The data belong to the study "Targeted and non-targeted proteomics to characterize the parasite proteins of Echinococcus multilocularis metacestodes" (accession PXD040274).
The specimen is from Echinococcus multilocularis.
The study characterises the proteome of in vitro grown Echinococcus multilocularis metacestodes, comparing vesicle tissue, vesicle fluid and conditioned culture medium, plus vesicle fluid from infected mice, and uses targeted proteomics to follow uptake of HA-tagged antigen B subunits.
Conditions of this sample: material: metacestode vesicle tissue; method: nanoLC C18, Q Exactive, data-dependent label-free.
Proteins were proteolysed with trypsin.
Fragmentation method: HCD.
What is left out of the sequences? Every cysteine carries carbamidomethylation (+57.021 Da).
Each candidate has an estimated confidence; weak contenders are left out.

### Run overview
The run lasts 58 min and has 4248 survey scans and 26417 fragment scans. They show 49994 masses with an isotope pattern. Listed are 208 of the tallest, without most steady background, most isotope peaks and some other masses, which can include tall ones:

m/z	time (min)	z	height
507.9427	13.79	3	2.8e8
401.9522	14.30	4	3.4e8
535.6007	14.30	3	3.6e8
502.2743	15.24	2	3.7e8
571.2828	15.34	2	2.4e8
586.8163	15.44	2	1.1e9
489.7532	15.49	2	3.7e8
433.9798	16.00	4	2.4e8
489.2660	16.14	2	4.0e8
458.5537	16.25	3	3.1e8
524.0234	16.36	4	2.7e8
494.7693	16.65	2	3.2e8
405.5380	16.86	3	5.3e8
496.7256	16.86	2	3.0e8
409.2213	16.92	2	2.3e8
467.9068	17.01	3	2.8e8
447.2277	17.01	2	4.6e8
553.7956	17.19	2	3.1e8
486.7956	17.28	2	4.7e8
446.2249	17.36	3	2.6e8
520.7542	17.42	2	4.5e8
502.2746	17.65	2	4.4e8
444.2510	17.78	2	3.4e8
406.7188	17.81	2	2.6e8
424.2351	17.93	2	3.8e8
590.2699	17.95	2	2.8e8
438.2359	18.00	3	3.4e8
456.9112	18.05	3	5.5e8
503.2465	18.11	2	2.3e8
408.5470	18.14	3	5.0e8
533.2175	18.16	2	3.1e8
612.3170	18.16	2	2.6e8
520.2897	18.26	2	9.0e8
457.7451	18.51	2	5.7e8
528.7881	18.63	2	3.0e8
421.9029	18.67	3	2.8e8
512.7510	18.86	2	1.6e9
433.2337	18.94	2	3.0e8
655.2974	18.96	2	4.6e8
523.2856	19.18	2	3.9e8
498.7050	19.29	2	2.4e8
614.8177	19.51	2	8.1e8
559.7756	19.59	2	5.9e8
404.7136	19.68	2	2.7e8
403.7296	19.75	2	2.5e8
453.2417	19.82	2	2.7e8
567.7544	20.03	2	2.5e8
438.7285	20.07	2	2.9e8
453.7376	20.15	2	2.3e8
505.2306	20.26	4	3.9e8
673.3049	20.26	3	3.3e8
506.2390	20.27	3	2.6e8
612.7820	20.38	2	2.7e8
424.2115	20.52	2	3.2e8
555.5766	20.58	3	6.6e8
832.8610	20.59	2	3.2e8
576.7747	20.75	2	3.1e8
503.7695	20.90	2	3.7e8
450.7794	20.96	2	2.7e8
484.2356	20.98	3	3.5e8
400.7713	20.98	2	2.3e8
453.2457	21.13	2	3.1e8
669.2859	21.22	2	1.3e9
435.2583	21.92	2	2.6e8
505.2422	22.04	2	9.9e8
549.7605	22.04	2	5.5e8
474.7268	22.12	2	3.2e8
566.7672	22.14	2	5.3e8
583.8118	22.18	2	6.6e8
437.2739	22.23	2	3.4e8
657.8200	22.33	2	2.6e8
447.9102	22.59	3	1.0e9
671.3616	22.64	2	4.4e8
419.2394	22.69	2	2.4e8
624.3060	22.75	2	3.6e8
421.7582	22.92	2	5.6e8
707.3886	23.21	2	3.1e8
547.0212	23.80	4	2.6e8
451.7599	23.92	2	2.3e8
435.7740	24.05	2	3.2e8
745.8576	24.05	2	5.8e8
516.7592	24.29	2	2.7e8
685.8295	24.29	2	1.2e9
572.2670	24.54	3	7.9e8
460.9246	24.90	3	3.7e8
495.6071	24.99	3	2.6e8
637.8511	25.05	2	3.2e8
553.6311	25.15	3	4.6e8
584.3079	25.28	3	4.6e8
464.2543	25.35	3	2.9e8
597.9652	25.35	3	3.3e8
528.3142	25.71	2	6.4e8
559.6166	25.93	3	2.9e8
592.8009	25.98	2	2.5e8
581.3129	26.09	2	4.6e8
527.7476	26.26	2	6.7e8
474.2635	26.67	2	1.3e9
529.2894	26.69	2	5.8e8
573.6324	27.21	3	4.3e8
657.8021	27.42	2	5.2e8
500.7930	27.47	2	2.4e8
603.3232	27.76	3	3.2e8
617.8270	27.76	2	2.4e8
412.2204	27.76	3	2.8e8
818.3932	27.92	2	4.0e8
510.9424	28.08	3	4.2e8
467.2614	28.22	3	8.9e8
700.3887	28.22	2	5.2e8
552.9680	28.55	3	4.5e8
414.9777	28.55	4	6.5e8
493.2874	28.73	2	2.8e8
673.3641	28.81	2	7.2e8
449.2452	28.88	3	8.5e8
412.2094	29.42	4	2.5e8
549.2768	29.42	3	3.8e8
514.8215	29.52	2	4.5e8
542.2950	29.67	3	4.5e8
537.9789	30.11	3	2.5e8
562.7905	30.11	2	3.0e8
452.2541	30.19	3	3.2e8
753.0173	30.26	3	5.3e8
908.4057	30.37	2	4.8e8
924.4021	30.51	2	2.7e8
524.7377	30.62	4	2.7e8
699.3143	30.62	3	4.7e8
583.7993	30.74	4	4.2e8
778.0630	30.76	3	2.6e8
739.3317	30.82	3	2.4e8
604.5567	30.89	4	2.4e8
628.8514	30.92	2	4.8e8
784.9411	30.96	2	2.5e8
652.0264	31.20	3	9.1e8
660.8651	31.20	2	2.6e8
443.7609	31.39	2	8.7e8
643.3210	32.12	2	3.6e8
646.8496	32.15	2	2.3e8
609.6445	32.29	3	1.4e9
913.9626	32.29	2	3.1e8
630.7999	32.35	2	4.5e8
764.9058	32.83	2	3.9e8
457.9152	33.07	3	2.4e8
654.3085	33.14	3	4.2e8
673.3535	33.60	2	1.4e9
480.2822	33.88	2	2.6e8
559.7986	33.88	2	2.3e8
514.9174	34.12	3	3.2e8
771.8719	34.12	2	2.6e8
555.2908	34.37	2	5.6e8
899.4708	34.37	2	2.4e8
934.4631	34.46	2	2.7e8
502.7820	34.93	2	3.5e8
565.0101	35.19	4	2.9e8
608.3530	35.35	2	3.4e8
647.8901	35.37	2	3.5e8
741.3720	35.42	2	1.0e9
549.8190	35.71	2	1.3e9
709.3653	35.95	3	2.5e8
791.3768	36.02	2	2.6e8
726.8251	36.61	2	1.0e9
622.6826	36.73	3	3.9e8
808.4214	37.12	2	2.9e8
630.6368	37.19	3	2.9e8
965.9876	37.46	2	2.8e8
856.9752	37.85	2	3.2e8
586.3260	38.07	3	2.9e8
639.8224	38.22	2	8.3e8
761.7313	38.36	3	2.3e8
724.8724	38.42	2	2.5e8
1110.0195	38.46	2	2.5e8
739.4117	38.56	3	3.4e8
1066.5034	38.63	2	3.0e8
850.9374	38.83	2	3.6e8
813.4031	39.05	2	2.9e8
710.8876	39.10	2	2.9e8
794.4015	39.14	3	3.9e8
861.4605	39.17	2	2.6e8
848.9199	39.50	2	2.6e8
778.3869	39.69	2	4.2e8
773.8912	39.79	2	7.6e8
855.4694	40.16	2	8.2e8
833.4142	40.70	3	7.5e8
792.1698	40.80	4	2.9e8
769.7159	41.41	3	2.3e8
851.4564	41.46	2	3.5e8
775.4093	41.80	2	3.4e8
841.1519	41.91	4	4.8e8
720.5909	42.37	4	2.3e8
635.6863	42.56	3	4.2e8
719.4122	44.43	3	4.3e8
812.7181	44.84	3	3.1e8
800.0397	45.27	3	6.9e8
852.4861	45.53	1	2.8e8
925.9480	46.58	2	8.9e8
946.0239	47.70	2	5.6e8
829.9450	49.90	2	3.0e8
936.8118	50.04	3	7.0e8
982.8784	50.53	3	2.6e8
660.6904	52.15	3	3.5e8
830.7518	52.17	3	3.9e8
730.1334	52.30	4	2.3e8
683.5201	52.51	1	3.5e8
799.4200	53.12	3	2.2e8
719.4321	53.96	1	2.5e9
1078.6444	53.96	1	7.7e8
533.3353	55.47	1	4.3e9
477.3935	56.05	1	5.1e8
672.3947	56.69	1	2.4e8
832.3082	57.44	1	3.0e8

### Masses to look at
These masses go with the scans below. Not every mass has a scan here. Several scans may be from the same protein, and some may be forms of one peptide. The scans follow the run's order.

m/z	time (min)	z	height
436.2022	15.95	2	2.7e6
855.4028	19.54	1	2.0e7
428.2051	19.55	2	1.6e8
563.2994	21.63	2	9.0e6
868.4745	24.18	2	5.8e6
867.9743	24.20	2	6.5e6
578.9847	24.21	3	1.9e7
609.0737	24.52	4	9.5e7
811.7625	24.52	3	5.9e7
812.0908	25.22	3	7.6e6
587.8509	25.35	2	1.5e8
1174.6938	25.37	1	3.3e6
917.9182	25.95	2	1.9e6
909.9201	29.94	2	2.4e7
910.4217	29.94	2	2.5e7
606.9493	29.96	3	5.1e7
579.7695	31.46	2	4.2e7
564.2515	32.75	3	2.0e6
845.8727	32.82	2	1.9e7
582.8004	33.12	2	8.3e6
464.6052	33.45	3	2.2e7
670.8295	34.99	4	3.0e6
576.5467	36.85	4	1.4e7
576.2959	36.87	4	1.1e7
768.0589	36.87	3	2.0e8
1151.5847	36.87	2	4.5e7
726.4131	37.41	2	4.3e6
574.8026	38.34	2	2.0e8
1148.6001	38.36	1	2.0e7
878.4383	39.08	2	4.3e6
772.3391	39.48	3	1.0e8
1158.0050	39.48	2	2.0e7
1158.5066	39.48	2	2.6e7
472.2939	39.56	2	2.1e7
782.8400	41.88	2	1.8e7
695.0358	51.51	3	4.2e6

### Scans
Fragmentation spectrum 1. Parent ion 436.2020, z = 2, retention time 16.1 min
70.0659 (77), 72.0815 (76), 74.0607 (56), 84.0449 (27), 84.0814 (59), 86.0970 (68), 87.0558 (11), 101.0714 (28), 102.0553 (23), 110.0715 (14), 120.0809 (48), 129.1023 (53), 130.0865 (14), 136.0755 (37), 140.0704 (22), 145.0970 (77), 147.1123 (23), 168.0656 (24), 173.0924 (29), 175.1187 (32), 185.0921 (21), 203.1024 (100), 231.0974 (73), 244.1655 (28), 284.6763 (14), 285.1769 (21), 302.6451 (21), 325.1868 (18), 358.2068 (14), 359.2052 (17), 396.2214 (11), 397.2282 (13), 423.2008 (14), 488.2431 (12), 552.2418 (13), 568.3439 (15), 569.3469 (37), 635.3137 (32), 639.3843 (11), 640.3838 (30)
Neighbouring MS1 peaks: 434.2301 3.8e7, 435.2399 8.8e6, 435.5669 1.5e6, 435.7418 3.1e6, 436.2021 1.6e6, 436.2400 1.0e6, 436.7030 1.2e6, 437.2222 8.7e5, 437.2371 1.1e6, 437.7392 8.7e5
Matches:
* TAFETM(ox)R 99%
Source protein: Calpain A (EmuJ_000911200, A0A068Y9K5)
Annotated peaks: 74.0607 [a1] | 84.0449 [imm E-H2O] | 102.0553 [imm E] | 120.0809 [imm F] | 145.0970 [a2] | 173.0924 [b2] | 175.1187 [y1] | 359.2052 [y3-CH4SO] | 423.2008 [y3] | 488.2431 [y4-CH4SO] | 552.2418 [y4] | 635.3137 [y5-CH4SO]

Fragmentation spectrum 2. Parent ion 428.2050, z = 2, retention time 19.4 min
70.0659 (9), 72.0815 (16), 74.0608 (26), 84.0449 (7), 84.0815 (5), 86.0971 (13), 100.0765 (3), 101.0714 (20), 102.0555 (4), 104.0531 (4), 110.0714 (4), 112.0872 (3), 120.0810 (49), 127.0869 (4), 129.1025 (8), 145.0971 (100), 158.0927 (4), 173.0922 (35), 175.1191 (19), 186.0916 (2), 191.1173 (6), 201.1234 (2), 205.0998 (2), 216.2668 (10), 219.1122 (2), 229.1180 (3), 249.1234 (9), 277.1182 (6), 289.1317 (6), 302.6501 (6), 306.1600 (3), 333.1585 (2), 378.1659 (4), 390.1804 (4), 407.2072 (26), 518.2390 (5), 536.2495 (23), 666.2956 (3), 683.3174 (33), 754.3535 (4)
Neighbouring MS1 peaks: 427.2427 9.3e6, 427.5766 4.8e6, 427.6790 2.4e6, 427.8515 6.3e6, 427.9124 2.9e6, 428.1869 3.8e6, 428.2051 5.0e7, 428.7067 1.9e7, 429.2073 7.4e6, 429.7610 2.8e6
Relative to scan 1, the neutral mass is about 15.99 Da lighter. The peaks in common include that scan's b2 and y1. Moved by the same mass: that scan's y3 to 407.2072, y4 to 536.2495.
Matches:
* TAFETMR 99%
Source protein: Calpain A (EmuJ_000911200, A0A068Y9K5)
Annotated peaks: 74.0608 [a1] | 84.0449 [imm E-H2O] | 102.0555 [imm E] | 104.0531 [imm M] | 112.0872 [imm R-NH3] | 120.0810 [imm F] | 145.0971 [a2] | 158.0927 [y1-NH3] | 173.0922 [b2] | 175.1191 [y1] | 191.1173 [internal AF-CO] | 219.1122 [internal AF] | 249.1234 [internal FE-CO] | 277.1182 [internal FE] | 289.1317 [y2-NH3] | 306.1600 [y2] | 333.1585 [y5-H2O(2+)] | 378.1659 [internal FET] | 390.1804 [y3-NH3] | 407.2072 [y3] | 518.2390 [y4-H2O] | 536.2495 [y4] | 666.2956 [y5-NH3] | 683.3174 [y5] | 754.3535 [y6]

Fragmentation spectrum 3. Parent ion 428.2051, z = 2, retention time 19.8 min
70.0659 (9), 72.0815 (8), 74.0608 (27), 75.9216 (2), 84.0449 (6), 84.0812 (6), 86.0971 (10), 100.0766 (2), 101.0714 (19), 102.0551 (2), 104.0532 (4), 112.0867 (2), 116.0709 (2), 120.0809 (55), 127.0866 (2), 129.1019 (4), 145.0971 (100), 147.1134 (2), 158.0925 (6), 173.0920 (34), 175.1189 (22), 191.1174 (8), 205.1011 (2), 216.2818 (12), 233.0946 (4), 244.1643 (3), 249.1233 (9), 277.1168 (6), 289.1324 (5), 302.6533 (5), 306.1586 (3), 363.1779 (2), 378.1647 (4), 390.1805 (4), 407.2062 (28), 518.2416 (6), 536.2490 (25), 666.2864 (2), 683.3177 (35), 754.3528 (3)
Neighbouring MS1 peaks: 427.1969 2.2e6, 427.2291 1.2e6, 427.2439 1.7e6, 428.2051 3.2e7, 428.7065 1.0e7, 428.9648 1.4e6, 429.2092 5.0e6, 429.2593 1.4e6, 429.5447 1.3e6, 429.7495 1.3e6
The same precursor as scan 2 and at about the same time. Recurring here: that scan's b2, y1, y2, y3, y4, y5 and y6.
Matches:
* TAFETMR 99%
Source protein: Calpain A (EmuJ_000911200, A0A068Y9K5)
Annotated peaks: 74.0608 [a1] | 84.0449 [imm E-H2O] | 102.0551 [imm E] | 104.0532 [imm M] | 112.0867 [imm R-NH3] | 120.0809 [imm F] | 145.0971 [a2] | 158.0925 [y1-NH3] | 173.0920 [b2] | 175.1189 [y1] | 205.1011 [internal TM-CO] | 233.0946 [internal TM] | 249.1233 [internal FE-CO] | 277.1168 [internal FE] | 289.1324 [y2-NH3] | 306.1586 [y2] | 378.1647 [internal FET] | 390.1805 [y3-NH3] | 407.2062 [y3] | 518.2416 [y4-H2O] | 536.2490 [y4] | 666.2864 [y5-NH3] | 683.3177 [y5] | 754.3528 [y6]

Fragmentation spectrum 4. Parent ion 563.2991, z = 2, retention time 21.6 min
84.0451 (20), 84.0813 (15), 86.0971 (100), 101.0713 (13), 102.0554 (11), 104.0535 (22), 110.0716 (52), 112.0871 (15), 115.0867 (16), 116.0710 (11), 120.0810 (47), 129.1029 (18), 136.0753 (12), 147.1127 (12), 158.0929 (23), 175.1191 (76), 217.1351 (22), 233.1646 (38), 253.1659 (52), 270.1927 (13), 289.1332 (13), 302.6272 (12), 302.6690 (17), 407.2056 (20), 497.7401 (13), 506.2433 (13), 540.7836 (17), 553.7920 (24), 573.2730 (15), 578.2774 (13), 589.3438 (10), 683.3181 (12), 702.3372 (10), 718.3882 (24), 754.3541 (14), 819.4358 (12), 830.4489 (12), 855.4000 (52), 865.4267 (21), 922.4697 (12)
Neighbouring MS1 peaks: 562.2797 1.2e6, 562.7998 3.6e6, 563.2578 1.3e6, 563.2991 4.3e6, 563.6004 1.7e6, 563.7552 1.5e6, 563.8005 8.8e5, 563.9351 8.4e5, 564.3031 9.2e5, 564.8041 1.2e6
Matches:
* LRTAFETMR isolated at M+1 99%
Source protein: Calpain A (EmuJ_000911200, A0A068Y9K5)
Annotated peaks: 84.0451 [imm E-H2O] | 86.0971 [imm L/I] | 102.0554 [imm E] | 104.0535 [imm M] | 112.0871 [imm R-NH3] | 120.0810 [imm F] | 158.0929 [y1-NH3] | 175.1191 [y1] | 253.1659 [b2-NH3] | 270.1927 [b2] | 289.1332 [y2-NH3] | 407.2056 [y3] | 497.7401 [y8-NH3(2+)] | 553.7920 [parent-H2O(2+)] | 589.3438 [b5] | 683.3181 [y5] | 718.3882 [b6] | 754.3541 [y6] | 819.4358 [b7] | 855.4000 [y7]

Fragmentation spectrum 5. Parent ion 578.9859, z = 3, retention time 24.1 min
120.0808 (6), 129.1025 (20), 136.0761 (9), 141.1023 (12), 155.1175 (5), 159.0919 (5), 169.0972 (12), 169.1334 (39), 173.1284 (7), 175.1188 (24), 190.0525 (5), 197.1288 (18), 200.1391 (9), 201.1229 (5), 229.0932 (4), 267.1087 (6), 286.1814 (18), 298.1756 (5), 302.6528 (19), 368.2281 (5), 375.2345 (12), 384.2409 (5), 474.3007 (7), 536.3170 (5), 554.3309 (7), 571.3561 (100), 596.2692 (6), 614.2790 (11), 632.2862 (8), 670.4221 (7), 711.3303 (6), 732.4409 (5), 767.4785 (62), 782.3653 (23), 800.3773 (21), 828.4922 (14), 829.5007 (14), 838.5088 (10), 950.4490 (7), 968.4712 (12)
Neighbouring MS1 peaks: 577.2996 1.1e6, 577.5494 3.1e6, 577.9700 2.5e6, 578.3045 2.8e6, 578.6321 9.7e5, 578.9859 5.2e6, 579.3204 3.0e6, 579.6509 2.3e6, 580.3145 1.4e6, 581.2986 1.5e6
Matches:
* EDSTKAPAPAPVPVTVR 99%
Source protein: Calpain A (EmuJ_000911200, A0A068Y9K5)
Annotated peaks: 141.1023 [internal AP-CO] | 169.0972 [internal AP] | 169.1334 [internal PV-CO] | 173.1284 [internal VT-CO] | 175.1188 [y1] | 197.1288 [internal PV] | 200.1391 [internal KA] | 201.1229 [internal VT] | 286.1814 [y5(2+)] | 298.1756 [internal PVT] | 368.2281 [internal KAPA] | 375.2345 [y3] | 384.2409 [y7(2+)] | 474.3007 [y4] | 554.3309 [y5-NH3] | 571.3561 [y5] | 614.2790 [b6-H2O] | 632.2862 [b6] | 670.4221 [y6] | 711.3303 [b7-H2O] | 767.4785 [y7] | 782.3653 [b8-H2O] | 800.3773 [b8] | 838.5088 [y8] | 950.4490 [b10-H2O] | 968.4712 [b10]

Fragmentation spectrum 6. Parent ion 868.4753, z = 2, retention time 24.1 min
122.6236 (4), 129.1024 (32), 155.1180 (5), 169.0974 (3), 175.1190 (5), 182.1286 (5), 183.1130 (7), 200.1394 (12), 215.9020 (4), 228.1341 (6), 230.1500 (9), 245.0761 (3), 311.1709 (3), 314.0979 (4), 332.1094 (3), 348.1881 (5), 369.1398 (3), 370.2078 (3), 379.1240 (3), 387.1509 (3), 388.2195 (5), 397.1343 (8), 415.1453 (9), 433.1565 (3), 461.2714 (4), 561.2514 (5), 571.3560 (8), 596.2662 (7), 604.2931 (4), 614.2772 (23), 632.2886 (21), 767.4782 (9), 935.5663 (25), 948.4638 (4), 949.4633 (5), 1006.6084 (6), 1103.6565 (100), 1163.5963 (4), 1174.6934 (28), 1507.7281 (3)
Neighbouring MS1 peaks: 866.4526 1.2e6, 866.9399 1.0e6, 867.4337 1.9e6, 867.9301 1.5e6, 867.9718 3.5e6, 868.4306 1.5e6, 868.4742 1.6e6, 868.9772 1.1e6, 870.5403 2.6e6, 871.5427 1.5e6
Matches:
* EDSTKAPAPAPVPVTVR isolated at M+1 99%
Source protein: Calpain A (EmuJ_000911200, A0A068Y9K5)
Annotated peaks: 169.0974 [internal AP] | 175.1190 [y1] | 200.1394 [internal KA] | 230.1500 [internal TK] | 245.0761 [b2] | 314.0979 [b3-H2O] | 332.1094 [b3] | 388.2195 [internal STKA] | 415.1453 [b4-H2O] | 433.1565 [b4] | 561.2514 [b5] | 571.3560 [y5] | 604.2931 [a6] | 614.2772 [b6-H2O] | 632.2886 [b6] | 767.4782 [y7] | 935.5663 [y9] | 1006.6084 [y10] | 1103.6565 [y11] | 1174.6934 [y12]

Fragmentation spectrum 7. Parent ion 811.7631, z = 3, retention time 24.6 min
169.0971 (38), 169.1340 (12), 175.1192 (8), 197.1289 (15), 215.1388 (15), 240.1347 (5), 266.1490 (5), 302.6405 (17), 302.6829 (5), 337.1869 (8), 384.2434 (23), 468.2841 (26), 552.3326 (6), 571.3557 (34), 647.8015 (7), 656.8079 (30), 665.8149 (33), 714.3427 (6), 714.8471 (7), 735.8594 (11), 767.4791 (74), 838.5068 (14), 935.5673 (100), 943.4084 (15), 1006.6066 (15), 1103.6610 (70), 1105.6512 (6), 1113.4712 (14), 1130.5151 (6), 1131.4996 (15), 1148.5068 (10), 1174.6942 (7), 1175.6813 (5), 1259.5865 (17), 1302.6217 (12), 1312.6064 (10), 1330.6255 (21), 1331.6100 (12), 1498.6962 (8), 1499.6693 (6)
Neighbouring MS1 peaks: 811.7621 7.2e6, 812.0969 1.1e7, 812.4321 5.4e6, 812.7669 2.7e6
Relative to scan 5, this peptide measures about 698.33 Da heavier. Recurring here: scan 5's y1, y5, y7, y7(2+) and y8. Moved by the same mass: that scan's b6 to 1330.6255 (b12 here).
Matches:
* ELNEGREDSTKAPAPAPVPVTVR 90%
Source protein: Calpain A (EmuJ_000911200, A0A068Y9K5)
Annotated peaks: 169.0971 [internal AP] | 169.1340 [internal PV-CO] | 175.1192 [y1] | 197.1289 [internal PV] | 215.1388 [a2] | 240.1347 [internal APA] | 266.1490 [internal PAP] | 337.1869 [internal APAP] | 384.2434 [y7(2+)] | 468.2841 [y9(2+)] | 552.3326 [y11(2+)] | 571.3557 [y5] | 656.8079 [b12-H2O(2+)] | 665.8149 [b12(2+)] | 714.3427 [b13(2+)] | 714.8471 [b13(2+) 13C] | 767.4791 [y7] | 838.5068 [y8] | 935.5673 [y9] | 943.4084 [b8] | 1006.6066 [y10] | 1103.6610 [y11] | 1113.4712 [b10-H2O] | 1131.4996 [b10] | 1174.6942 [y12] | 1259.5865 [b11] | 1302.6217 [a12] | 1312.6064 [b12-H2O] | 1330.6255 [b12]

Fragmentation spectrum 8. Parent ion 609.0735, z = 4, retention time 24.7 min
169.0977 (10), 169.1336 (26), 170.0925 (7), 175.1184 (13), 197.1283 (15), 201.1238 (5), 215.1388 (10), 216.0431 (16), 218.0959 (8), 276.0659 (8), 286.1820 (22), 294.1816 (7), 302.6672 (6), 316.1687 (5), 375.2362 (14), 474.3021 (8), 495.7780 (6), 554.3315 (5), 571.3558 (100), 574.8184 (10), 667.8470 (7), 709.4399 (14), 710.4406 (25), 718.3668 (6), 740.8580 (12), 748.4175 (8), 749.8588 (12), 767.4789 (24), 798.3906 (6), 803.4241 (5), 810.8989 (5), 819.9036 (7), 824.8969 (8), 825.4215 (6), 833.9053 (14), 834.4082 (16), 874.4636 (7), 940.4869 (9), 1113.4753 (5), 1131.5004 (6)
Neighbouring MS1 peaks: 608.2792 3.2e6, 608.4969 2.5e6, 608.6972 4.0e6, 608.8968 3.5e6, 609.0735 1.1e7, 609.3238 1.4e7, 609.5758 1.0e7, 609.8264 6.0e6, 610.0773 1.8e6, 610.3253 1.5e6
Same neutral mass as scan 7, in a different charge state and at about the same time. Recurring here: that scan's b10, y1, y5 and y7.
Matches:
* ELNEGREDSTKAPAPAPVPVTVR 90%
Source protein: Calpain A (EmuJ_000911200, A0A068Y9K5)
Annotated peaks: 169.0977 [internal AP] | 169.1336 [internal PV-CO] | 175.1184 [y1] | 197.1283 [internal PV] | 201.1238 [internal VT] | 215.1388 [a2] | 286.1820 [y5(2+)] | 294.1816 [internal PVP] | 375.2362 [y3] | 474.3021 [y4] | 554.3315 [y5-NH3] | 571.3558 [y5] | 740.8580 [b14-H2O(2+)] | 749.8588 [b14(2+)] | 767.4789 [y7] | 798.3906 [b15(2+)] | 824.8969 [b16-H2O(2+)] | 833.9053 [b16(2+)] | 834.4082 [b16(2+) 13C] | 1113.4753 [b10-H2O] | 1131.5004 [b10]

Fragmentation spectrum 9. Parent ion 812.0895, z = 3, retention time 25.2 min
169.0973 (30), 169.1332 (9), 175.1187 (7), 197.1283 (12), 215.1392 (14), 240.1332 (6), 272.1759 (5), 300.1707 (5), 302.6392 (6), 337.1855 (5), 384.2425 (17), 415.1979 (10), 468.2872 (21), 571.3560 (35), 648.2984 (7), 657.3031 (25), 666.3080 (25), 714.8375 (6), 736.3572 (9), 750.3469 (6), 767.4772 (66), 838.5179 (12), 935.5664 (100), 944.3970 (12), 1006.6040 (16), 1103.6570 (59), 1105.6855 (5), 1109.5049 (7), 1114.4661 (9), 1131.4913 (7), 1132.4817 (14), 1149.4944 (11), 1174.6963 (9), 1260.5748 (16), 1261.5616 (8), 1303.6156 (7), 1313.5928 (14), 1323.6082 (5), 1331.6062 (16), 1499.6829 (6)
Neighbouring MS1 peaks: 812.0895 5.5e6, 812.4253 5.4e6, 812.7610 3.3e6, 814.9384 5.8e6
Relative to scan 7, the neutral mass is about 0.98 Da heavier. Shared peaks include that scan's y7, y7(2+), y8, y9, y9(2+), y10, y11 and y12. Moved by the same mass, divided by the ion's charge: scan 7's b8 to 944.3970, b10 to 1132.4817, b11 to 1260.5748, b12 to 1331.6062, b12(2+) to 666.3080.
Matches:
* ELN(deam)EGREDSTKAPAPAPVPVTVR 80%
Source protein: Calpain A (EmuJ_000911200, A0A068Y9K5), if the peptide is right
Annotated peaks: 169.0973 [internal AP] | 169.1332 [internal PV-CO] | 175.1187 [y1] | 197.1283 [internal PV] | 215.1392 [a2] | 240.1332 [internal APA] | 337.1855 [internal APAP] | 384.2425 [y7(2+)] | 468.2872 [y9(2+)] | 571.3560 [y5] | 657.3031 [b12-H2O(2+)] | 666.3080 [b12(2+)] | 714.8375 [b13(2+)] | 750.3469 [b14(2+)] | 767.4772 [y7] | 838.5179 [y8] | 935.5664 [y9] | 944.3970 [b8] | 1006.6040 [y10] | 1103.6570 [y11] | 1114.4661 [b10-H2O] | 1132.4817 [b10] | 1174.6963 [y12] | 1260.5748 [b11] | 1303.6156 [a12] | 1313.5928 [b12-H2O] | 1331.6062 [b12]

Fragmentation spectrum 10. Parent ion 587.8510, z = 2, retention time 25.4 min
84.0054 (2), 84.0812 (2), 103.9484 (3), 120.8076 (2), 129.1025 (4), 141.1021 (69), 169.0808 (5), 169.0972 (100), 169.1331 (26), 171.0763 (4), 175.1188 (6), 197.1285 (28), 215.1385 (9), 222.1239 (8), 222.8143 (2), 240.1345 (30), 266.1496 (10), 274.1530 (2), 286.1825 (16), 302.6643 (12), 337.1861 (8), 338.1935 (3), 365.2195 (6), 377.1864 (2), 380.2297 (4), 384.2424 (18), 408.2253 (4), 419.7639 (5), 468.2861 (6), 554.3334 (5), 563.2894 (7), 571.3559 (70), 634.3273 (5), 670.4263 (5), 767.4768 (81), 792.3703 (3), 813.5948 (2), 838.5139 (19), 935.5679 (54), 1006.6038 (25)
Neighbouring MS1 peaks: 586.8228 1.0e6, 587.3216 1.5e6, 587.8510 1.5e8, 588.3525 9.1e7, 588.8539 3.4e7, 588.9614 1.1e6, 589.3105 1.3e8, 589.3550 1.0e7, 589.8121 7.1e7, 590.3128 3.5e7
Against scan 5, the neutral mass is about 560.25 Da lighter. Shared peaks include that scan's y1, y5, y6, y7, y7(2+) and y8. Shifted by that mass: scan 5's b8 to 240.1345 (b3 here), b10 to 408.2253 (b5 here).
Matches:
* APAPAPVPVTVR 99%
Source protein: Calpain A (EmuJ_000911200, A0A068Y9K5)
Annotated peaks: 141.1021 [a2] | 169.0972 [b2] | 169.1331 [internal PV-CO] | 175.1188 [y1] | 197.1285 [internal PV] | 222.1239 [b3-H2O] | 240.1345 [b3] | 266.1496 [internal PAP] | 337.1861 [b4] | 365.2195 [internal PAPV] | 380.2297 [a5] | 384.2424 [y7(2+)] | 408.2253 [b5] | 419.7639 [y8(2+)] | 468.2861 [y9(2+)] | 554.3334 [y5-NH3] | 571.3559 [y5] | 670.4263 [y6] | 767.4768 [y7] | 838.5139 [y8] | 935.5679 [y9] | 1006.6038 [y10]

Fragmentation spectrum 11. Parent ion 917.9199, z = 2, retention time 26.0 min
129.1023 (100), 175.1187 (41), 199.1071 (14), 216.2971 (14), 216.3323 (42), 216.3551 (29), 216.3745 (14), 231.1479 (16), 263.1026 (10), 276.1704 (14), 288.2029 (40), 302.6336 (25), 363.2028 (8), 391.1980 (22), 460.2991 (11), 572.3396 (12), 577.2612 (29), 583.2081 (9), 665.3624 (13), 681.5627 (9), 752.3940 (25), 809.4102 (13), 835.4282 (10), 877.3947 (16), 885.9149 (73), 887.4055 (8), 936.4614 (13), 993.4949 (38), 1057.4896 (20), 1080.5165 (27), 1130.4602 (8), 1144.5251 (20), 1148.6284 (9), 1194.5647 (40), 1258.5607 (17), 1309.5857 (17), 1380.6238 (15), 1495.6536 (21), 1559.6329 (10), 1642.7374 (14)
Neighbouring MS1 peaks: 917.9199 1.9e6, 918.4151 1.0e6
Matches:
* KFDADNSGTM(ox)STFELR 99%
Source protein: Calpain A (EmuJ_000911200, A0A068Y9K5)
Annotated peaks: 175.1187 [y1] | 276.1704 [b2] | 288.2029 [y2] | 363.2028 [a3] | 391.1980 [b3] | 577.2612 [b5] | 665.3624 [y5] | 752.3940 [y6] | 835.4282 [y7-CH4SO] | 885.9149 [parent-CH4SO(2+)] | 993.4949 [y9-CH4SO] | 1057.4896 [y9] | 1144.5251 [y10] | 1258.5607 [y11] | 1642.7374 [y15-CH4SO]

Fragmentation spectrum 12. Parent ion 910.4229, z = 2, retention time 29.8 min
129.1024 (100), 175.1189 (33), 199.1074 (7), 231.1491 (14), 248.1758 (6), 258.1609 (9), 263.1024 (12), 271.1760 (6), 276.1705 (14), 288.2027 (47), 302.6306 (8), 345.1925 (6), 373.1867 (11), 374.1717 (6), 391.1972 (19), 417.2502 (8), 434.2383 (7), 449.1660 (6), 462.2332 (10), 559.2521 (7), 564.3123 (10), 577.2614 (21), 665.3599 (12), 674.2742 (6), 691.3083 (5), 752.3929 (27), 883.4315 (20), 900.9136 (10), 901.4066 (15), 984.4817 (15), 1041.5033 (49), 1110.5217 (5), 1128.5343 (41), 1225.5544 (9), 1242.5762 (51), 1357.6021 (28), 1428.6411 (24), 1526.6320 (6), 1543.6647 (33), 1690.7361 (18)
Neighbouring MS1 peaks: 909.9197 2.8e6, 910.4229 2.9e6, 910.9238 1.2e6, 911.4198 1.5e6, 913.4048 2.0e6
Matches:
* KFDADNSGTMSTFELR isolated at M+1 99%
Source protein: Calpain A (EmuJ_000911200, A0A068Y9K5)
Annotated peaks: 175.1189 [y1] | 248.1758 [a2] | 258.1609 [b2-H2O] | 263.1024 [internal FD] | 271.1760 [y2-NH3] | 276.1705 [b2] | 288.2027 [y2] | 373.1867 [b3-H2O] | 374.1717 [b3-NH3] | 391.1972 [b3] | 434.2383 [a4] | 449.1660 [internal FDAD] | 462.2332 [b4] | 559.2521 [b5-H2O] | 564.3123 [y4] | 577.2614 [b5] | 665.3599 [y5] | 674.2742 [b6-NH3] | 691.3083 [b6] | 752.3929 [y6] | 883.4315 [y7] | 900.9136 [parent-H2O(2+)] | 901.4066 [parent-NH3(2+)] | 984.4817 [y8] | 1041.5033 [y9] | 1110.5217 [y10-H2O] | 1128.5343 [y10] | 1225.5544 [y11-NH3] | 1242.5762 [y11] | 1357.6021 [y12] | 1428.6411 [y13] | 1526.6320 [y14-NH3] | 1543.6647 [y14] | 1690.7361 [y15]

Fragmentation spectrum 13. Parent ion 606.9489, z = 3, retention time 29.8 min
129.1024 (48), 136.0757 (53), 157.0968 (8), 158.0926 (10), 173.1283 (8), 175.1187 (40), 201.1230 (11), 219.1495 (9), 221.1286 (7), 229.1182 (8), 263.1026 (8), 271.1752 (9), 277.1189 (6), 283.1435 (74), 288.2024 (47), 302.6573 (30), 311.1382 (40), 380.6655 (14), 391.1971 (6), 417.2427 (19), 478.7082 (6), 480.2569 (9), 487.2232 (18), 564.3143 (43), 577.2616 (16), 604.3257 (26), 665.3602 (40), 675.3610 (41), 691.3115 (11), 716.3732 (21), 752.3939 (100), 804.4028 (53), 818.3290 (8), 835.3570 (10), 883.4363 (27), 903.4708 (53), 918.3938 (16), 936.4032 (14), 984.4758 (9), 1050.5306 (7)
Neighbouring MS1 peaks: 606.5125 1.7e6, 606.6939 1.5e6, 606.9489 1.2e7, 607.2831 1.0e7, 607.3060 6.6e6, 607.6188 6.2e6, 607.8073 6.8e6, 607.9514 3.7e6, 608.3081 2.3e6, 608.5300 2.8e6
Compared with scan 11, the neutral mass is about 16.00 Da lighter. Recurring here: scan 11's b3, b5, y1, y2, y5 and y6.
Matches:
* KFDADNSGTMSTFELR 99%
Source protein: Calpain A (EmuJ_000911200, A0A068Y9K5)
Annotated peaks: 158.0926 [y1-NH3] | 175.1187 [y1] | 263.1026 [internal FD] | 271.1752 [y2-NH3] | 277.1189 [internal FE] | 288.2024 [y2] | 380.6655 [b7-H2O(2+)] | 391.1971 [b3] | 417.2427 [y3] | 564.3143 [y4] | 577.2616 [b5] | 665.3602 [y5] | 752.3939 [y6] | 818.3290 [b8-NH3] | 835.3570 [b8] | 883.4363 [y7] | 918.3938 [b9-H2O] | 936.4032 [b9] | 984.4758 [y8]
Apparently also in the isolation window: YFVEAGAMAVR, charge 2, m/z 607.31; its peaks: 311.1382 [b2] | 604.3257 [y6] | 675.3610 [y7] | 804.4028 [y8] | 903.4708 [y9]

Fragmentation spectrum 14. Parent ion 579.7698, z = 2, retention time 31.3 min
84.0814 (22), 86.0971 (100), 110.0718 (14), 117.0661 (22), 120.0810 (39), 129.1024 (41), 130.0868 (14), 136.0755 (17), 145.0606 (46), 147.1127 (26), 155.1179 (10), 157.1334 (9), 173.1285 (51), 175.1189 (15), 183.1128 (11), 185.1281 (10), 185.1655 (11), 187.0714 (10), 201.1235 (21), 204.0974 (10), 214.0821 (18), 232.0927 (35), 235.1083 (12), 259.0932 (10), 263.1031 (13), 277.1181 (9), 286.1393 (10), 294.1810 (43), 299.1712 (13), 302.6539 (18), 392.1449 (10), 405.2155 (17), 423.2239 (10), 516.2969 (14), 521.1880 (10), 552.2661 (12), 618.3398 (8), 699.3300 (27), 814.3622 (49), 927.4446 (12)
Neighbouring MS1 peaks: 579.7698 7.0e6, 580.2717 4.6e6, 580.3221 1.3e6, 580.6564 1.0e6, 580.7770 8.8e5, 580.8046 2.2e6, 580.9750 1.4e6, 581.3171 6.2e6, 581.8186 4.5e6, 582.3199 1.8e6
Matches:
* SGSLDFEEFK 99%
Source protein: Calpain A (EmuJ_000911200, A0A068Y9K5)
Annotated peaks: 84.0814 [imm K-NH3] | 86.0971 [imm L/I] | 117.0661 [a2] | 120.0810 [imm F] | 129.1024 [y1-H2O] | 130.0868 [y1-NH3] | 145.0606 [b2] | 147.1127 [y1] | 173.1285 [internal SL-CO] | 183.1128 [internal SL-H2O] | 201.1235 [internal SL] | 204.0974 [a3] | 214.0821 [b3-H2O] | 232.0927 [b3] | 235.1083 [internal DF-CO] | 259.0932 [internal EE] | 263.1031 [internal DF] | 277.1181 [internal FE] | 294.1810 [y2] | 392.1449 [internal DFE] | 405.2155 [y3-H2O] | 423.2239 [y3] | 521.1880 [internal DFEE] | 552.2661 [y4] | 699.3300 [y5] | 814.3622 [y6] | 927.4446 [y7]

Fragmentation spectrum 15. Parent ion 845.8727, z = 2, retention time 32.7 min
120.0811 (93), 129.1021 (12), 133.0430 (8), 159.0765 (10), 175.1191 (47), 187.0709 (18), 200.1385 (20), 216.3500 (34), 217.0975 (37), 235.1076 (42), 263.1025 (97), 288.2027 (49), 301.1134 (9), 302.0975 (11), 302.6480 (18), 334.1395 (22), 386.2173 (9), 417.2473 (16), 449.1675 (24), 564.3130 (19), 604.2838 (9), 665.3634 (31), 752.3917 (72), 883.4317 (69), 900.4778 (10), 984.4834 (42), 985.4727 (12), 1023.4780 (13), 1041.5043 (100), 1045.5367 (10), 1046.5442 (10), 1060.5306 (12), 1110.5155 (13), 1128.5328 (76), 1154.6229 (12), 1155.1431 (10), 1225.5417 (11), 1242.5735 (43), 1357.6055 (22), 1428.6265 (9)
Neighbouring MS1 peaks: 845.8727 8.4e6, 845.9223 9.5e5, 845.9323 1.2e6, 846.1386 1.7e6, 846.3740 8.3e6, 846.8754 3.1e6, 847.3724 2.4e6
Relative to scan 13, the neutral mass is about 128.09 Da lighter. Shared peaks include that scan's y1, y2, y3, y4, y5, y6, y7 and y8. Shifted by that mass: that scan's b3 to 263.1025 (b2 here), b5 to 449.1675 (b4 here).
Matches:
* FDADNSGTMSTFELR 99%
Source protein: Calpain A (EmuJ_000911200, A0A068Y9K5)
Annotated peaks: 120.0811 [imm F] | 159.0765 [internal GT] | 175.1191 [y1] | 187.0709 [internal DA] | 235.1076 [a2] | 263.1025 [b2] | 288.2027 [y2] | 301.1134 [internal ADN] | 302.0975 [internal DAD] | 334.1395 [b3] | 417.2473 [y3] | 449.1675 [b4] | 564.3130 [y4] | 665.3634 [y5] | 752.3917 [y6] | 883.4317 [y7] | 984.4834 [y8] | 1041.5043 [y9] | 1110.5155 [y10-H2O] | 1128.5328 [y10] | 1225.5417 [y11-NH3] | 1242.5735 [y11] | 1357.6055 [y12] | 1428.6265 [y13]

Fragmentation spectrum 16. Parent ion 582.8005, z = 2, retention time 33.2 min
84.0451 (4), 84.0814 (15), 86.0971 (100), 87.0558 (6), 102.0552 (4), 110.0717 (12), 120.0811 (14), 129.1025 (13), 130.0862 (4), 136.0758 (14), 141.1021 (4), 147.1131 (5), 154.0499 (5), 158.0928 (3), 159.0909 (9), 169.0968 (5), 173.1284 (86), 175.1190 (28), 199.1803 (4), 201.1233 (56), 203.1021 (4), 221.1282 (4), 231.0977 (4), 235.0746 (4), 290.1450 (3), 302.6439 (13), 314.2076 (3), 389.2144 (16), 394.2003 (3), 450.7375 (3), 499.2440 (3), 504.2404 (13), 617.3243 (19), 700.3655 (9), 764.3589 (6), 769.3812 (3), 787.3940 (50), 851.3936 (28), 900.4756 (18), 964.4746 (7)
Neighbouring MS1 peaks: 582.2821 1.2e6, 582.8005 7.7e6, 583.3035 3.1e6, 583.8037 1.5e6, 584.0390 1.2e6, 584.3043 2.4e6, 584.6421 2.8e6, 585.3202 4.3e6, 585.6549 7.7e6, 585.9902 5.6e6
Matches:
* SLISM(ox)LDVDR 99%
Source protein: Calpain A (EmuJ_000911200, A0A068Y9K5)
Annotated peaks: 86.0971 [imm L/I] | 158.0928 [y1-NH3] | 173.1284 [a2] | 175.1190 [y1] | 201.1233 [b2] | 235.0746 [internal SM(ox)] | 290.1450 [y2] | 314.2076 [b3] | 389.2144 [y3] | 504.2404 [y4] | 617.3243 [y5] | 700.3655 [y6-CH4SO] | 764.3589 [y6] | 787.3940 [y7-CH4SO] | 851.3936 [y7] | 900.4756 [y8-CH4SO] | 964.4746 [y8]

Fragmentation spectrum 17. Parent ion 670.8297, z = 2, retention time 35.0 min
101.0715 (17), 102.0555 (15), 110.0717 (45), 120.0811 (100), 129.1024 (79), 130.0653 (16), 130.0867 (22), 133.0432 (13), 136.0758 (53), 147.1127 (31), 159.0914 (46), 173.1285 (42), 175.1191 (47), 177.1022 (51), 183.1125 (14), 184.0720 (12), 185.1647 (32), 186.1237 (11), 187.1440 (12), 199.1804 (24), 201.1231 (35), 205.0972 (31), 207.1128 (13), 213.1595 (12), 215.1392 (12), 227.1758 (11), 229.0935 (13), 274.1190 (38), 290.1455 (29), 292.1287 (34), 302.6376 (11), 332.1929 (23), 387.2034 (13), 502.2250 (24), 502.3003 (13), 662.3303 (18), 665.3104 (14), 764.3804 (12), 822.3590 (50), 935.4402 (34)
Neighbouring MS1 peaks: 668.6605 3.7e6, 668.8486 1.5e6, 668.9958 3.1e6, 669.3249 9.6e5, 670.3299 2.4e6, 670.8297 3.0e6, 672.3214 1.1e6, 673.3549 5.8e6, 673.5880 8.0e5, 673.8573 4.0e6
Matches:
* GFSLLCCGLGQK isolated at M+1 99%
Source protein: Calpain A (EmuJ_000911200, A0A068Y9K5)
Annotated peaks: 101.0715 [imm Q] | 120.0811 [imm F] | 129.1024 [y1-H2O] | 130.0867 [y1-NH3] | 133.0432 [imm C(cam)] | 147.1127 [y1] | 173.1285 [internal SL-CO] | 177.1022 [a2] | 183.1125 [internal SL-H2O] | 199.1804 [internal LL-CO] | 201.1231 [internal SL] | 205.0972 [b2] | 227.1758 [internal LL] | 274.1190 [b3-H2O] | 292.1287 [b3] | 332.1929 [y3] | 387.2034 [b4-H2O] | 502.3003 [y5] | 662.3303 [y6] | 822.3590 [y7] | 935.4402 [y8]

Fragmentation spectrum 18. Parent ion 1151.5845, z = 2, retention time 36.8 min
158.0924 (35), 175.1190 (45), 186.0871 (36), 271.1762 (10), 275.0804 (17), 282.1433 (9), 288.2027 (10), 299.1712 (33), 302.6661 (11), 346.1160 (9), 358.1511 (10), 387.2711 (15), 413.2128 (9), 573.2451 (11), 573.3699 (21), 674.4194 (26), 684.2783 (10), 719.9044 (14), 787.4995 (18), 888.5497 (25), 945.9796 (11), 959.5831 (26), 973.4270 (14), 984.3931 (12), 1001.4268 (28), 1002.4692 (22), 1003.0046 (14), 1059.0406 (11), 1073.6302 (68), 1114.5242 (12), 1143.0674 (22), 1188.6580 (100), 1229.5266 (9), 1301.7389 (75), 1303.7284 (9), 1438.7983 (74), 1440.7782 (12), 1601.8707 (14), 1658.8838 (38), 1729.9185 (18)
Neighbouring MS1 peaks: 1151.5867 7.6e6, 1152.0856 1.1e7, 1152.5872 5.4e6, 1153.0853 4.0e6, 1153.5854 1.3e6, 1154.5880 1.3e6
Matches:
* NALNCAGYHIDNATLTSVVLR 99%
Source protein: Calpain A (EmuJ_000911200, A0A068Y9K5)
Annotated peaks: 158.0924 [a2] | 175.1190 [y1] | 186.0871 [b2] | 271.1762 [a3] | 275.0804 [internal NC] | 282.1433 [b3-NH3] | 288.2027 [y2] | 299.1712 [b3] | 346.1160 [internal NCA] | 358.1511 [internal GYH] | 387.2711 [y3] | 413.2128 [b4] | 573.2451 [b5] | 573.3699 [y5] | 674.4194 [y6] | 684.2783 [b7-NH3] | 719.9044 [y13(2+)] | 787.4995 [y7] | 888.5497 [y8] | 959.5831 [y9] | 973.4270 [a9] | 984.3931 [b9-NH3] | 1001.4268 [b9] | 1059.0406 [y19(2+)] | 1073.6302 [y10] | 1143.0674 [parent-NH3(2+)] | 1188.6580 [y11] | 1229.5266 [b11] | 1301.7389 [y12] | 1438.7983 [y13] | 1601.8707 [y14] | 1658.8838 [y15] | 1729.9185 [y16]

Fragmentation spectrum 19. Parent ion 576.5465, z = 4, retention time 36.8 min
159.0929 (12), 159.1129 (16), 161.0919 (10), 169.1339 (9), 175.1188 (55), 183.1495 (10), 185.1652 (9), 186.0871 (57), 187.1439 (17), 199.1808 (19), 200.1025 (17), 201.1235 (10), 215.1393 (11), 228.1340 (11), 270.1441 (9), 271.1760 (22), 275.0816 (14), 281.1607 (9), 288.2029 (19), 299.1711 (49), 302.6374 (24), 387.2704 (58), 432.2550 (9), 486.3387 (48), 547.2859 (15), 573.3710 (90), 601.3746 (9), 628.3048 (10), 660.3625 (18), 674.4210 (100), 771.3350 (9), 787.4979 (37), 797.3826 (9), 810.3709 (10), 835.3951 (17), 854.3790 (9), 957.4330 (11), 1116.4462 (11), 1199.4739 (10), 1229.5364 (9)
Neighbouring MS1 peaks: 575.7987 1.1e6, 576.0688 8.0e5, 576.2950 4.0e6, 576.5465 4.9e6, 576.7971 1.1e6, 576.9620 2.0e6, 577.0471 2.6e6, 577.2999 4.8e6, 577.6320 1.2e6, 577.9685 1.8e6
Matches:
* NALNCAGYHIDNATLTSVVLR isolated at M+1 98%
Source protein: Calpain A (EmuJ_000911200, A0A068Y9K5)
Annotated peaks: 175.1188 [y1] | 186.0871 [b2] | 187.1439 [internal TL-CO] | 215.1393 [internal TL] | 228.1340 [internal LN] | 271.1760 [a3] | 275.0816 [internal NC] | 281.1607 [b3-H2O] | 288.2029 [y2] | 299.1711 [b3] | 387.2704 [y3] | 486.3387 [y4] | 573.3710 [y5] | 674.4210 [y6] | 787.4979 [y7] | 1229.5364 [b11]

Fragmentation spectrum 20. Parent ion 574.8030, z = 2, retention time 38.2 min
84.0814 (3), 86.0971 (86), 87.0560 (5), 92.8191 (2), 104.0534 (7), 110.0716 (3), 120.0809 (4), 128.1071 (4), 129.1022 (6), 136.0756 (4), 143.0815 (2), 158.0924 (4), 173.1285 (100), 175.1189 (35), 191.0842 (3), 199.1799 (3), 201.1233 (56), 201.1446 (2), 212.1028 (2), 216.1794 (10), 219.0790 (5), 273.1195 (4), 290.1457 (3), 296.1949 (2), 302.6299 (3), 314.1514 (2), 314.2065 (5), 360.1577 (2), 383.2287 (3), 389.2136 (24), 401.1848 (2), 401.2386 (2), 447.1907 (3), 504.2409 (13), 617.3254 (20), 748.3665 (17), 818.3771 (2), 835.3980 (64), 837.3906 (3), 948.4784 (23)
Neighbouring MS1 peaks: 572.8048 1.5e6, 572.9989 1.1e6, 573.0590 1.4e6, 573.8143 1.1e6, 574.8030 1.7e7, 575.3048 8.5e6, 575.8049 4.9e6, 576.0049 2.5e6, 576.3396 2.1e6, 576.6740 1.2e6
Against scan 16, this peptide measures about 16.00 Da lighter. Recurring here: that scan's b2, b3, y1, y2, y3, y4 and y5. Moved by the same mass: scan 16's y6 to 748.3665, y7 to 835.3980, y8 to 948.4784.
Matches:
* SLISMLDVDR 99%
Source protein: Calpain A (EmuJ_000911200, A0A068Y9K5)
Annotated peaks: 86.0971 [imm L/I] | 104.0534 [imm M] | 158.0924 [y1-NH3] | 173.1285 [a2] | 175.1189 [y1] | 191.0842 [internal SM-CO] | 201.1233 [b2] | 219.0790 [internal SM] | 273.1195 [y2-NH3] | 290.1457 [y2] | 296.1949 [b3-H2O] | 314.2065 [b3] | 360.1577 [internal MLD] | 383.2287 [b4-H2O] | 389.2136 [y3] | 401.2386 [b4] | 447.1907 [internal SMLD] | 504.2409 [y4] | 617.3254 [y5] | 748.3665 [y6] | 818.3771 [y7-NH3] | 835.3980 [y7] | 948.4784 [y8]

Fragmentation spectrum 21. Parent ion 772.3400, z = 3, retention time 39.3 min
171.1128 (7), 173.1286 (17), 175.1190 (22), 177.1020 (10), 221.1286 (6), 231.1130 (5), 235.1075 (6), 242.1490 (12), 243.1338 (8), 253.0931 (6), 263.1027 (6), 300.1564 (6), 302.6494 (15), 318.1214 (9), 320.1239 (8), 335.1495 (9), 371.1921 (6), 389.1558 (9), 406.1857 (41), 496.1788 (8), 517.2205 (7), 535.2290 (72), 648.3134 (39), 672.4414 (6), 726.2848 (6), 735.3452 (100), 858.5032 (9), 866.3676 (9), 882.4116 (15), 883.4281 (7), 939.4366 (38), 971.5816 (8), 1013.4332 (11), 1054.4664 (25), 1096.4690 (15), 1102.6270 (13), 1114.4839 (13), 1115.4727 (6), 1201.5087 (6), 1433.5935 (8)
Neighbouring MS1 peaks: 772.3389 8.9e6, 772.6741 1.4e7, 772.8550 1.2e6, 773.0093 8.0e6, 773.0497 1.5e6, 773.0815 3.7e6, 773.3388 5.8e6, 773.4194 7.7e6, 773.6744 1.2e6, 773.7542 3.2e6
Matches:
* AGLEAGDHDFTFDGFSIEACR 99%
Source protein: Calpain A (EmuJ_000911200, A0A068Y9K5)
Annotated peaks: 171.1128 [internal GL] | 175.1190 [y1] | 235.1075 [internal FS] | 242.1490 [b3] | 243.1338 [internal LE] | 253.0931 [internal DH] | 263.1027 [internal DF] | 300.1564 [internal GLE] | 318.1214 [y2-NH3] | 320.1239 [internal FDG] | 335.1495 [y2] | 371.1921 [b4] | 389.1558 [y3-NH3] | 406.1857 [y3] | 517.2205 [y4-H2O] | 535.2290 [y4] | 648.3134 [y5] | 735.3452 [y6] | 866.3676 [b9] | 882.4116 [y7] | 939.4366 [y8] | 1013.4332 [b10] | 1054.4664 [y9] | 1096.4690 [b11-H2O] | 1114.4839 [b11] | 1433.5935 [b14]

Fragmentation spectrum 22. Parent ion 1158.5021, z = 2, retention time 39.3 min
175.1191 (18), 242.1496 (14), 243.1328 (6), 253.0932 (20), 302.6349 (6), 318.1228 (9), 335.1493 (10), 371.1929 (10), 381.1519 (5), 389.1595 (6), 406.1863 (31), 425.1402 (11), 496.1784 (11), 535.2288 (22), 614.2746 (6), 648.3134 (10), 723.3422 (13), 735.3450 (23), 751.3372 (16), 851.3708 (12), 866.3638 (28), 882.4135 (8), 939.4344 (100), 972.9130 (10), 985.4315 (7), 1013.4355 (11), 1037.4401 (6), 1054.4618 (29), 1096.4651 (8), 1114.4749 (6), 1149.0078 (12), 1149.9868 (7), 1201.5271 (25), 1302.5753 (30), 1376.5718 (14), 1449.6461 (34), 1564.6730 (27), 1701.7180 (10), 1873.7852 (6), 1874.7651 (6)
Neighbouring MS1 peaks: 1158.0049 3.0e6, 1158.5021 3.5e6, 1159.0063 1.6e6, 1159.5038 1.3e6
Matches:
* AGLEAGDHDFTFDGFSIEACR isolated at M+1 99%
Source protein: Calpain A (EmuJ_000911200, A0A068Y9K5)
Annotated peaks: 175.1191 [y1] | 242.1496 [b3] | 243.1328 [internal LE] | 253.0932 [internal DH] | 318.1228 [y2-NH3] | 335.1493 [y2] | 371.1929 [b4] | 381.1519 [internal AGDH] | 389.1595 [y3-NH3] | 406.1863 [y3] | 425.1402 [internal GDHD] | 535.2288 [y4] | 614.2746 [b7] | 648.3134 [y5] | 723.3422 [a8] | 735.3450 [y6] | 751.3372 [b8] | 851.3708 [y14(2+)] | 866.3638 [b9] | 882.4135 [y7] | 939.4344 [y8] | 972.9130 [y17(2+)] | 985.4315 [a10] | 1013.4355 [b10] | 1037.4401 [y18(2+)] | 1054.4618 [y9] | 1096.4651 [b11-H2O] | 1114.4749 [b11] | 1149.0078 [parent-H2O(2+)] | 1201.5271 [y10] | 1302.5753 [y11] | 1376.5718 [b13] | 1449.6461 [y12] | 1564.6730 [y13] | 1701.7180 [y14] | 1873.7852 [y16]

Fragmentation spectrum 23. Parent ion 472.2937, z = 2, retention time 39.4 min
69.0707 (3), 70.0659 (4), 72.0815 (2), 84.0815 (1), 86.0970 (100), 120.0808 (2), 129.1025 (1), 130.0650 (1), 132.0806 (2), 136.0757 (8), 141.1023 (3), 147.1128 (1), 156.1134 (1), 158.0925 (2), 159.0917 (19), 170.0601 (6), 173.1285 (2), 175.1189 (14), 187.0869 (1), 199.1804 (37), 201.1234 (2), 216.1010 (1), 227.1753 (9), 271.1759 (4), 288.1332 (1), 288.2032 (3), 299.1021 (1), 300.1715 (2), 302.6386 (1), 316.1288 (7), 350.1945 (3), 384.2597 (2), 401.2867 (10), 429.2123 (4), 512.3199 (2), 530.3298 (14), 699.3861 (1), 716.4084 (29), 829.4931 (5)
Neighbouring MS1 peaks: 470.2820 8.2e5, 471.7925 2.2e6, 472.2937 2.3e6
Matches:
* ILWEILR isolated at M+1 99%
Source protein: Calpain A (EmuJ_000911200, A0A068Y9K5)
Annotated peaks: 86.0970 [imm L/I] | 158.0925 [y1-NH3] | 159.0917 [imm W] | 175.1189 [y1] | 199.1804 [a2] | 227.1753 [b2] | 271.1759 [y2-NH3] | 288.1332 [internal WE-CO] | 288.2032 [y2] | 300.1715 [internal LW] | 316.1288 [internal WE] | 350.1945 [y5-NH3(2+)] | 384.2597 [y3-NH3] | 401.2867 [y3] | 429.2123 [internal LWE] | 512.3199 [y4-H2O] | 530.3298 [y4] | 699.3861 [y5-NH3] | 716.4084 [y5] | 829.4931 [y6]

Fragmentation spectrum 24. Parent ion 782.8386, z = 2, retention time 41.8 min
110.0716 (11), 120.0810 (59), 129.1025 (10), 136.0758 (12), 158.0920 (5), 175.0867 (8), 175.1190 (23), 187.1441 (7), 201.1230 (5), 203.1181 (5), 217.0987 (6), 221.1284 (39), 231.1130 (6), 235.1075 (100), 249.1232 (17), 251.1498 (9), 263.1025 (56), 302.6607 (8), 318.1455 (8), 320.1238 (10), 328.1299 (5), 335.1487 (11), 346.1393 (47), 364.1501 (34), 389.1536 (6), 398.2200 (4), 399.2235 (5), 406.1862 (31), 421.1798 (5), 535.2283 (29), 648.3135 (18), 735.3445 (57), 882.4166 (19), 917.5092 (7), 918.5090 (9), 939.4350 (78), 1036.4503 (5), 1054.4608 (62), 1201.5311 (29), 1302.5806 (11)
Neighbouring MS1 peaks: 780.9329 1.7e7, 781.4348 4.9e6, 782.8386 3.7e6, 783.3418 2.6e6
Against scan 21, the neutral mass is about 750.34 Da lighter. The peaks in common include scan 21's y2, y3, y4, y5, y6, y7, y8 and y9. Shifted by that mass: scan 21's b10 to 263.1025 (b2 here), b11 to 364.1501 (b3 here).
Matches:
* DFTFDGFSIEACR 99%
Source protein: Calpain A (EmuJ_000911200, A0A068Y9K5)
Annotated peaks: 120.0810 [imm F] | 158.0920 [y1-NH3] | 175.1190 [y1] | 201.1230 [internal SI] | 221.1284 [internal FT-CO] | 231.1130 [internal FT-H2O] | 235.1075 [a2] | 249.1232 [internal FT] | 263.1025 [b2] | 320.1238 [internal FDG] | 335.1487 [y2] | 346.1393 [b3-H2O] | 364.1501 [b3] | 406.1862 [y3] | 535.2283 [y4] | 648.3135 [y5] | 735.3445 [y6] | 882.4166 [y7] | 939.4350 [y8] | 1036.4503 [y9-H2O] | 1054.4608 [y9] | 1201.5311 [y10] | 1302.5806 [y11]

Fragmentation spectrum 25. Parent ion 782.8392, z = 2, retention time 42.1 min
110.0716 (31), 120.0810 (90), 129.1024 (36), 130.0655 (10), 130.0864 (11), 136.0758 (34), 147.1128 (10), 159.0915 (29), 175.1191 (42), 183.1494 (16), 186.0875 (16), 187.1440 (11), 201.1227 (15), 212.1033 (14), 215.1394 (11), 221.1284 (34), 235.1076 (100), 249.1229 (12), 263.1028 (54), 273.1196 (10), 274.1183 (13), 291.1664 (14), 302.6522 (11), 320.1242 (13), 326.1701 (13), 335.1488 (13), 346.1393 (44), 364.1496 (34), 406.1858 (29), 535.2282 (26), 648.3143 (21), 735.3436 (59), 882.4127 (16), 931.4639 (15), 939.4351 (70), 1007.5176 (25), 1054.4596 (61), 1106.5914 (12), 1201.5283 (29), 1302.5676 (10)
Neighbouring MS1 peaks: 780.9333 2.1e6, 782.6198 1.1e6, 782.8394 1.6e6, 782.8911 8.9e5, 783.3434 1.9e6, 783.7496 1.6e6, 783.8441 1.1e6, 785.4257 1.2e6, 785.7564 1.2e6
Same precursor as scan 24 and at about the same time. Recurring here: scan 24's y4, y5, y6, y7, y8, y9, y10 and y11.
Matches:
* DFTFDGFSIEACR 99%
Source protein: Calpain A (EmuJ_000911200, A0A068Y9K5)
Annotated peaks: 120.0810 [imm F] | 175.1191 [y1] | 201.1227 [internal SI] | 221.1284 [internal FT-CO] | 235.1076 [a2] | 249.1229 [internal FT] | 263.1028 [b2] | 320.1242 [internal FDG] | 335.1488 [y2] | 346.1393 [b3-H2O] | 364.1496 [b3] | 406.1858 [y3] | 535.2282 [y4] | 648.3143 [y5] | 735.3436 [y6] | 882.4127 [y7] | 939.4351 [y8] | 1054.4596 [y9] | 1201.5283 [y10] | 1302.5676 [y11]

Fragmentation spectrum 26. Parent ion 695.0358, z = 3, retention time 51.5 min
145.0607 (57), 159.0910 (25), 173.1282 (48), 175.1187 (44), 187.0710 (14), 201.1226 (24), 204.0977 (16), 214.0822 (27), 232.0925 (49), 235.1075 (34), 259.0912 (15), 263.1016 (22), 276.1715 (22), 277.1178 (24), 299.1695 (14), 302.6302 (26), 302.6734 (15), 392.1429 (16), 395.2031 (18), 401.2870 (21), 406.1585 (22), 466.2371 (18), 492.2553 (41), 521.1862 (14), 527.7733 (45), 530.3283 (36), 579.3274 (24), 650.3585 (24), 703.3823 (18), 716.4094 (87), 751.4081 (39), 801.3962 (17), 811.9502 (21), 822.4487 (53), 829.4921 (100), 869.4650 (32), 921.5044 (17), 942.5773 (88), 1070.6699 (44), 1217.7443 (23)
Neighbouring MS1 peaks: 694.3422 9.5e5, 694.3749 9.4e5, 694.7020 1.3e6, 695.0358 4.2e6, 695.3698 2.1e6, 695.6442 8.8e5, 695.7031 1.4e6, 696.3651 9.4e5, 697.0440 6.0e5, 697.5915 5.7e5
Matches:
* SGSLDFEEFKILWEILR isolated at M+1 99%
Source protein: Calpain A (EmuJ_000911200, A0A068Y9K5)
Annotated peaks: 145.0607 [b2] | 159.0910 [imm W] | 173.1282 [internal SL-CO] | 175.1187 [y1] | 201.1226 [internal SL] | 204.0977 [a3] | 214.0822 [b3-H2O] | 232.0925 [b3] | 235.1075 [internal DF-CO] | 259.0912 [internal EE] | 263.1016 [internal DF] | 276.1715 [internal FK] | 277.1178 [internal FE] | 392.1429 [internal DFE] | 401.2870 [y3] | 406.1585 [internal FEE] | 521.1862 [internal DFEE] | 530.3283 [y4] | 716.4094 [y5] | 811.9502 [y12(2+)] | 829.4921 [y6] | 869.4650 [y13(2+)] | 942.5773 [y7] | 1070.6699 [y8] | 1217.7443 [y9]

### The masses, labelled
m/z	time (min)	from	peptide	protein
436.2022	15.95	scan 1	TAFETM(ox)R	Calpain A (A0A068Y9K5)
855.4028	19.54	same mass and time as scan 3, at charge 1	TAFETMR	Calpain A (A0A068Y9K5)
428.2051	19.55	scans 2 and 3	TAFETMR	Calpain A (A0A068Y9K5)
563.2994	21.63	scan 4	LRTAFETMR isolated at M+1	Calpain A (A0A068Y9K5)
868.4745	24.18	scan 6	EDSTKAPAPAPVPVTVR isolated at M+1	Calpain A (A0A068Y9K5)
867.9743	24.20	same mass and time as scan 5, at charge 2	EDSTKAPAPAPVPVTVR	Calpain A (A0A068Y9K5)
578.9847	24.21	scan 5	EDSTKAPAPAPVPVTVR	Calpain A (A0A068Y9K5)
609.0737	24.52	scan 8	ELNEGREDSTKAPAPAPVPVTVR	Calpain A (A0A068Y9K5)
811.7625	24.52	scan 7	ELNEGREDSTKAPAPAPVPVTVR	Calpain A (A0A068Y9K5)
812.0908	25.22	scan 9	ELN(deam)EGREDSTKAPAPAPVPVTVR (uncertain)	Calpain A (A0A068Y9K5), if the peptide is right
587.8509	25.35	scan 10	APAPAPVPVTVR	Calpain A (A0A068Y9K5)
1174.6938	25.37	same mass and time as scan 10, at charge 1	APAPAPVPVTVR	Calpain A (A0A068Y9K5)
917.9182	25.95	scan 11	KFDADNSGTM(ox)STFELR	Calpain A (A0A068Y9K5)
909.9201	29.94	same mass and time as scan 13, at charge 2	KFDADNSGTMSTFELR	Calpain A (A0A068Y9K5)
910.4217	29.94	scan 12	KFDADNSGTMSTFELR isolated at M+1	Calpain A (A0A068Y9K5)
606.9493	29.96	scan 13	KFDADNSGTMSTFELR	Calpain A (A0A068Y9K5)
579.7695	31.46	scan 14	SGSLDFEEFK	Calpain A (A0A068Y9K5)
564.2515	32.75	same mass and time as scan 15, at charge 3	FDADNSGTMSTFELR	Calpain A (A0A068Y9K5)
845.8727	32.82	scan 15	FDADNSGTMSTFELR	Calpain A (A0A068Y9K5)
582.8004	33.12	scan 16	SLISM(ox)LDVDR	Calpain A (A0A068Y9K5)
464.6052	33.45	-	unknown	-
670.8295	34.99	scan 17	GFSLLCCGLGQK isolated at M+1	Calpain A (A0A068Y9K5)
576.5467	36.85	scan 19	NALNCAGYHIDNATLTSVVLR isolated at M+1	Calpain A (A0A068Y9K5)
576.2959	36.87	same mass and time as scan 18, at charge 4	NALNCAGYHIDNATLTSVVLR	Calpain A (A0A068Y9K5)
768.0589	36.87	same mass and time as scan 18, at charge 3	NALNCAGYHIDNATLTSVVLR	Calpain A (A0A068Y9K5)
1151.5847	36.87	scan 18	NALNCAGYHIDNATLTSVVLR	Calpain A (A0A068Y9K5)
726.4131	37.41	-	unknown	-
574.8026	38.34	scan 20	SLISMLDVDR	Calpain A (A0A068Y9K5)
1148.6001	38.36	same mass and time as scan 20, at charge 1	SLISMLDVDR	Calpain A (A0A068Y9K5)
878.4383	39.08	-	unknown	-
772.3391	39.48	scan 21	AGLEAGDHDFTFDGFSIEACR	Calpain A (A0A068Y9K5)
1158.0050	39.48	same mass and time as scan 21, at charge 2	AGLEAGDHDFTFDGFSIEACR	Calpain A (A0A068Y9K5)
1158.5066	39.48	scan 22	AGLEAGDHDFTFDGFSIEACR isolated at M+1	Calpain A (A0A068Y9K5)
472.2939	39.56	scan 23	ILWEILR isolated at M+1	Calpain A (A0A068Y9K5)
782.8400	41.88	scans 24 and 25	DFTFDGFSIEACR	Calpain A (A0A068Y9K5)
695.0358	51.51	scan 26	SGSLDFEEFKILWEILR isolated at M+1	Calpain A (A0A068Y9K5)

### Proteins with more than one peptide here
- Scans 1, 2, 3, 4, 5, 6, 7, 8, 10, 11, 12, 13, 14, 15, 16, 17, 18, 19, 20, 21, 22, 23, 24, 25 and 26: 15 peptides of Calpain A (EmuJ_000911200, A0A068Y9K5). These scans cover residues 633-655, 660-671, 686-733, 741-777 and 797-805 of its 822 residues. Scan 9 may belong here too.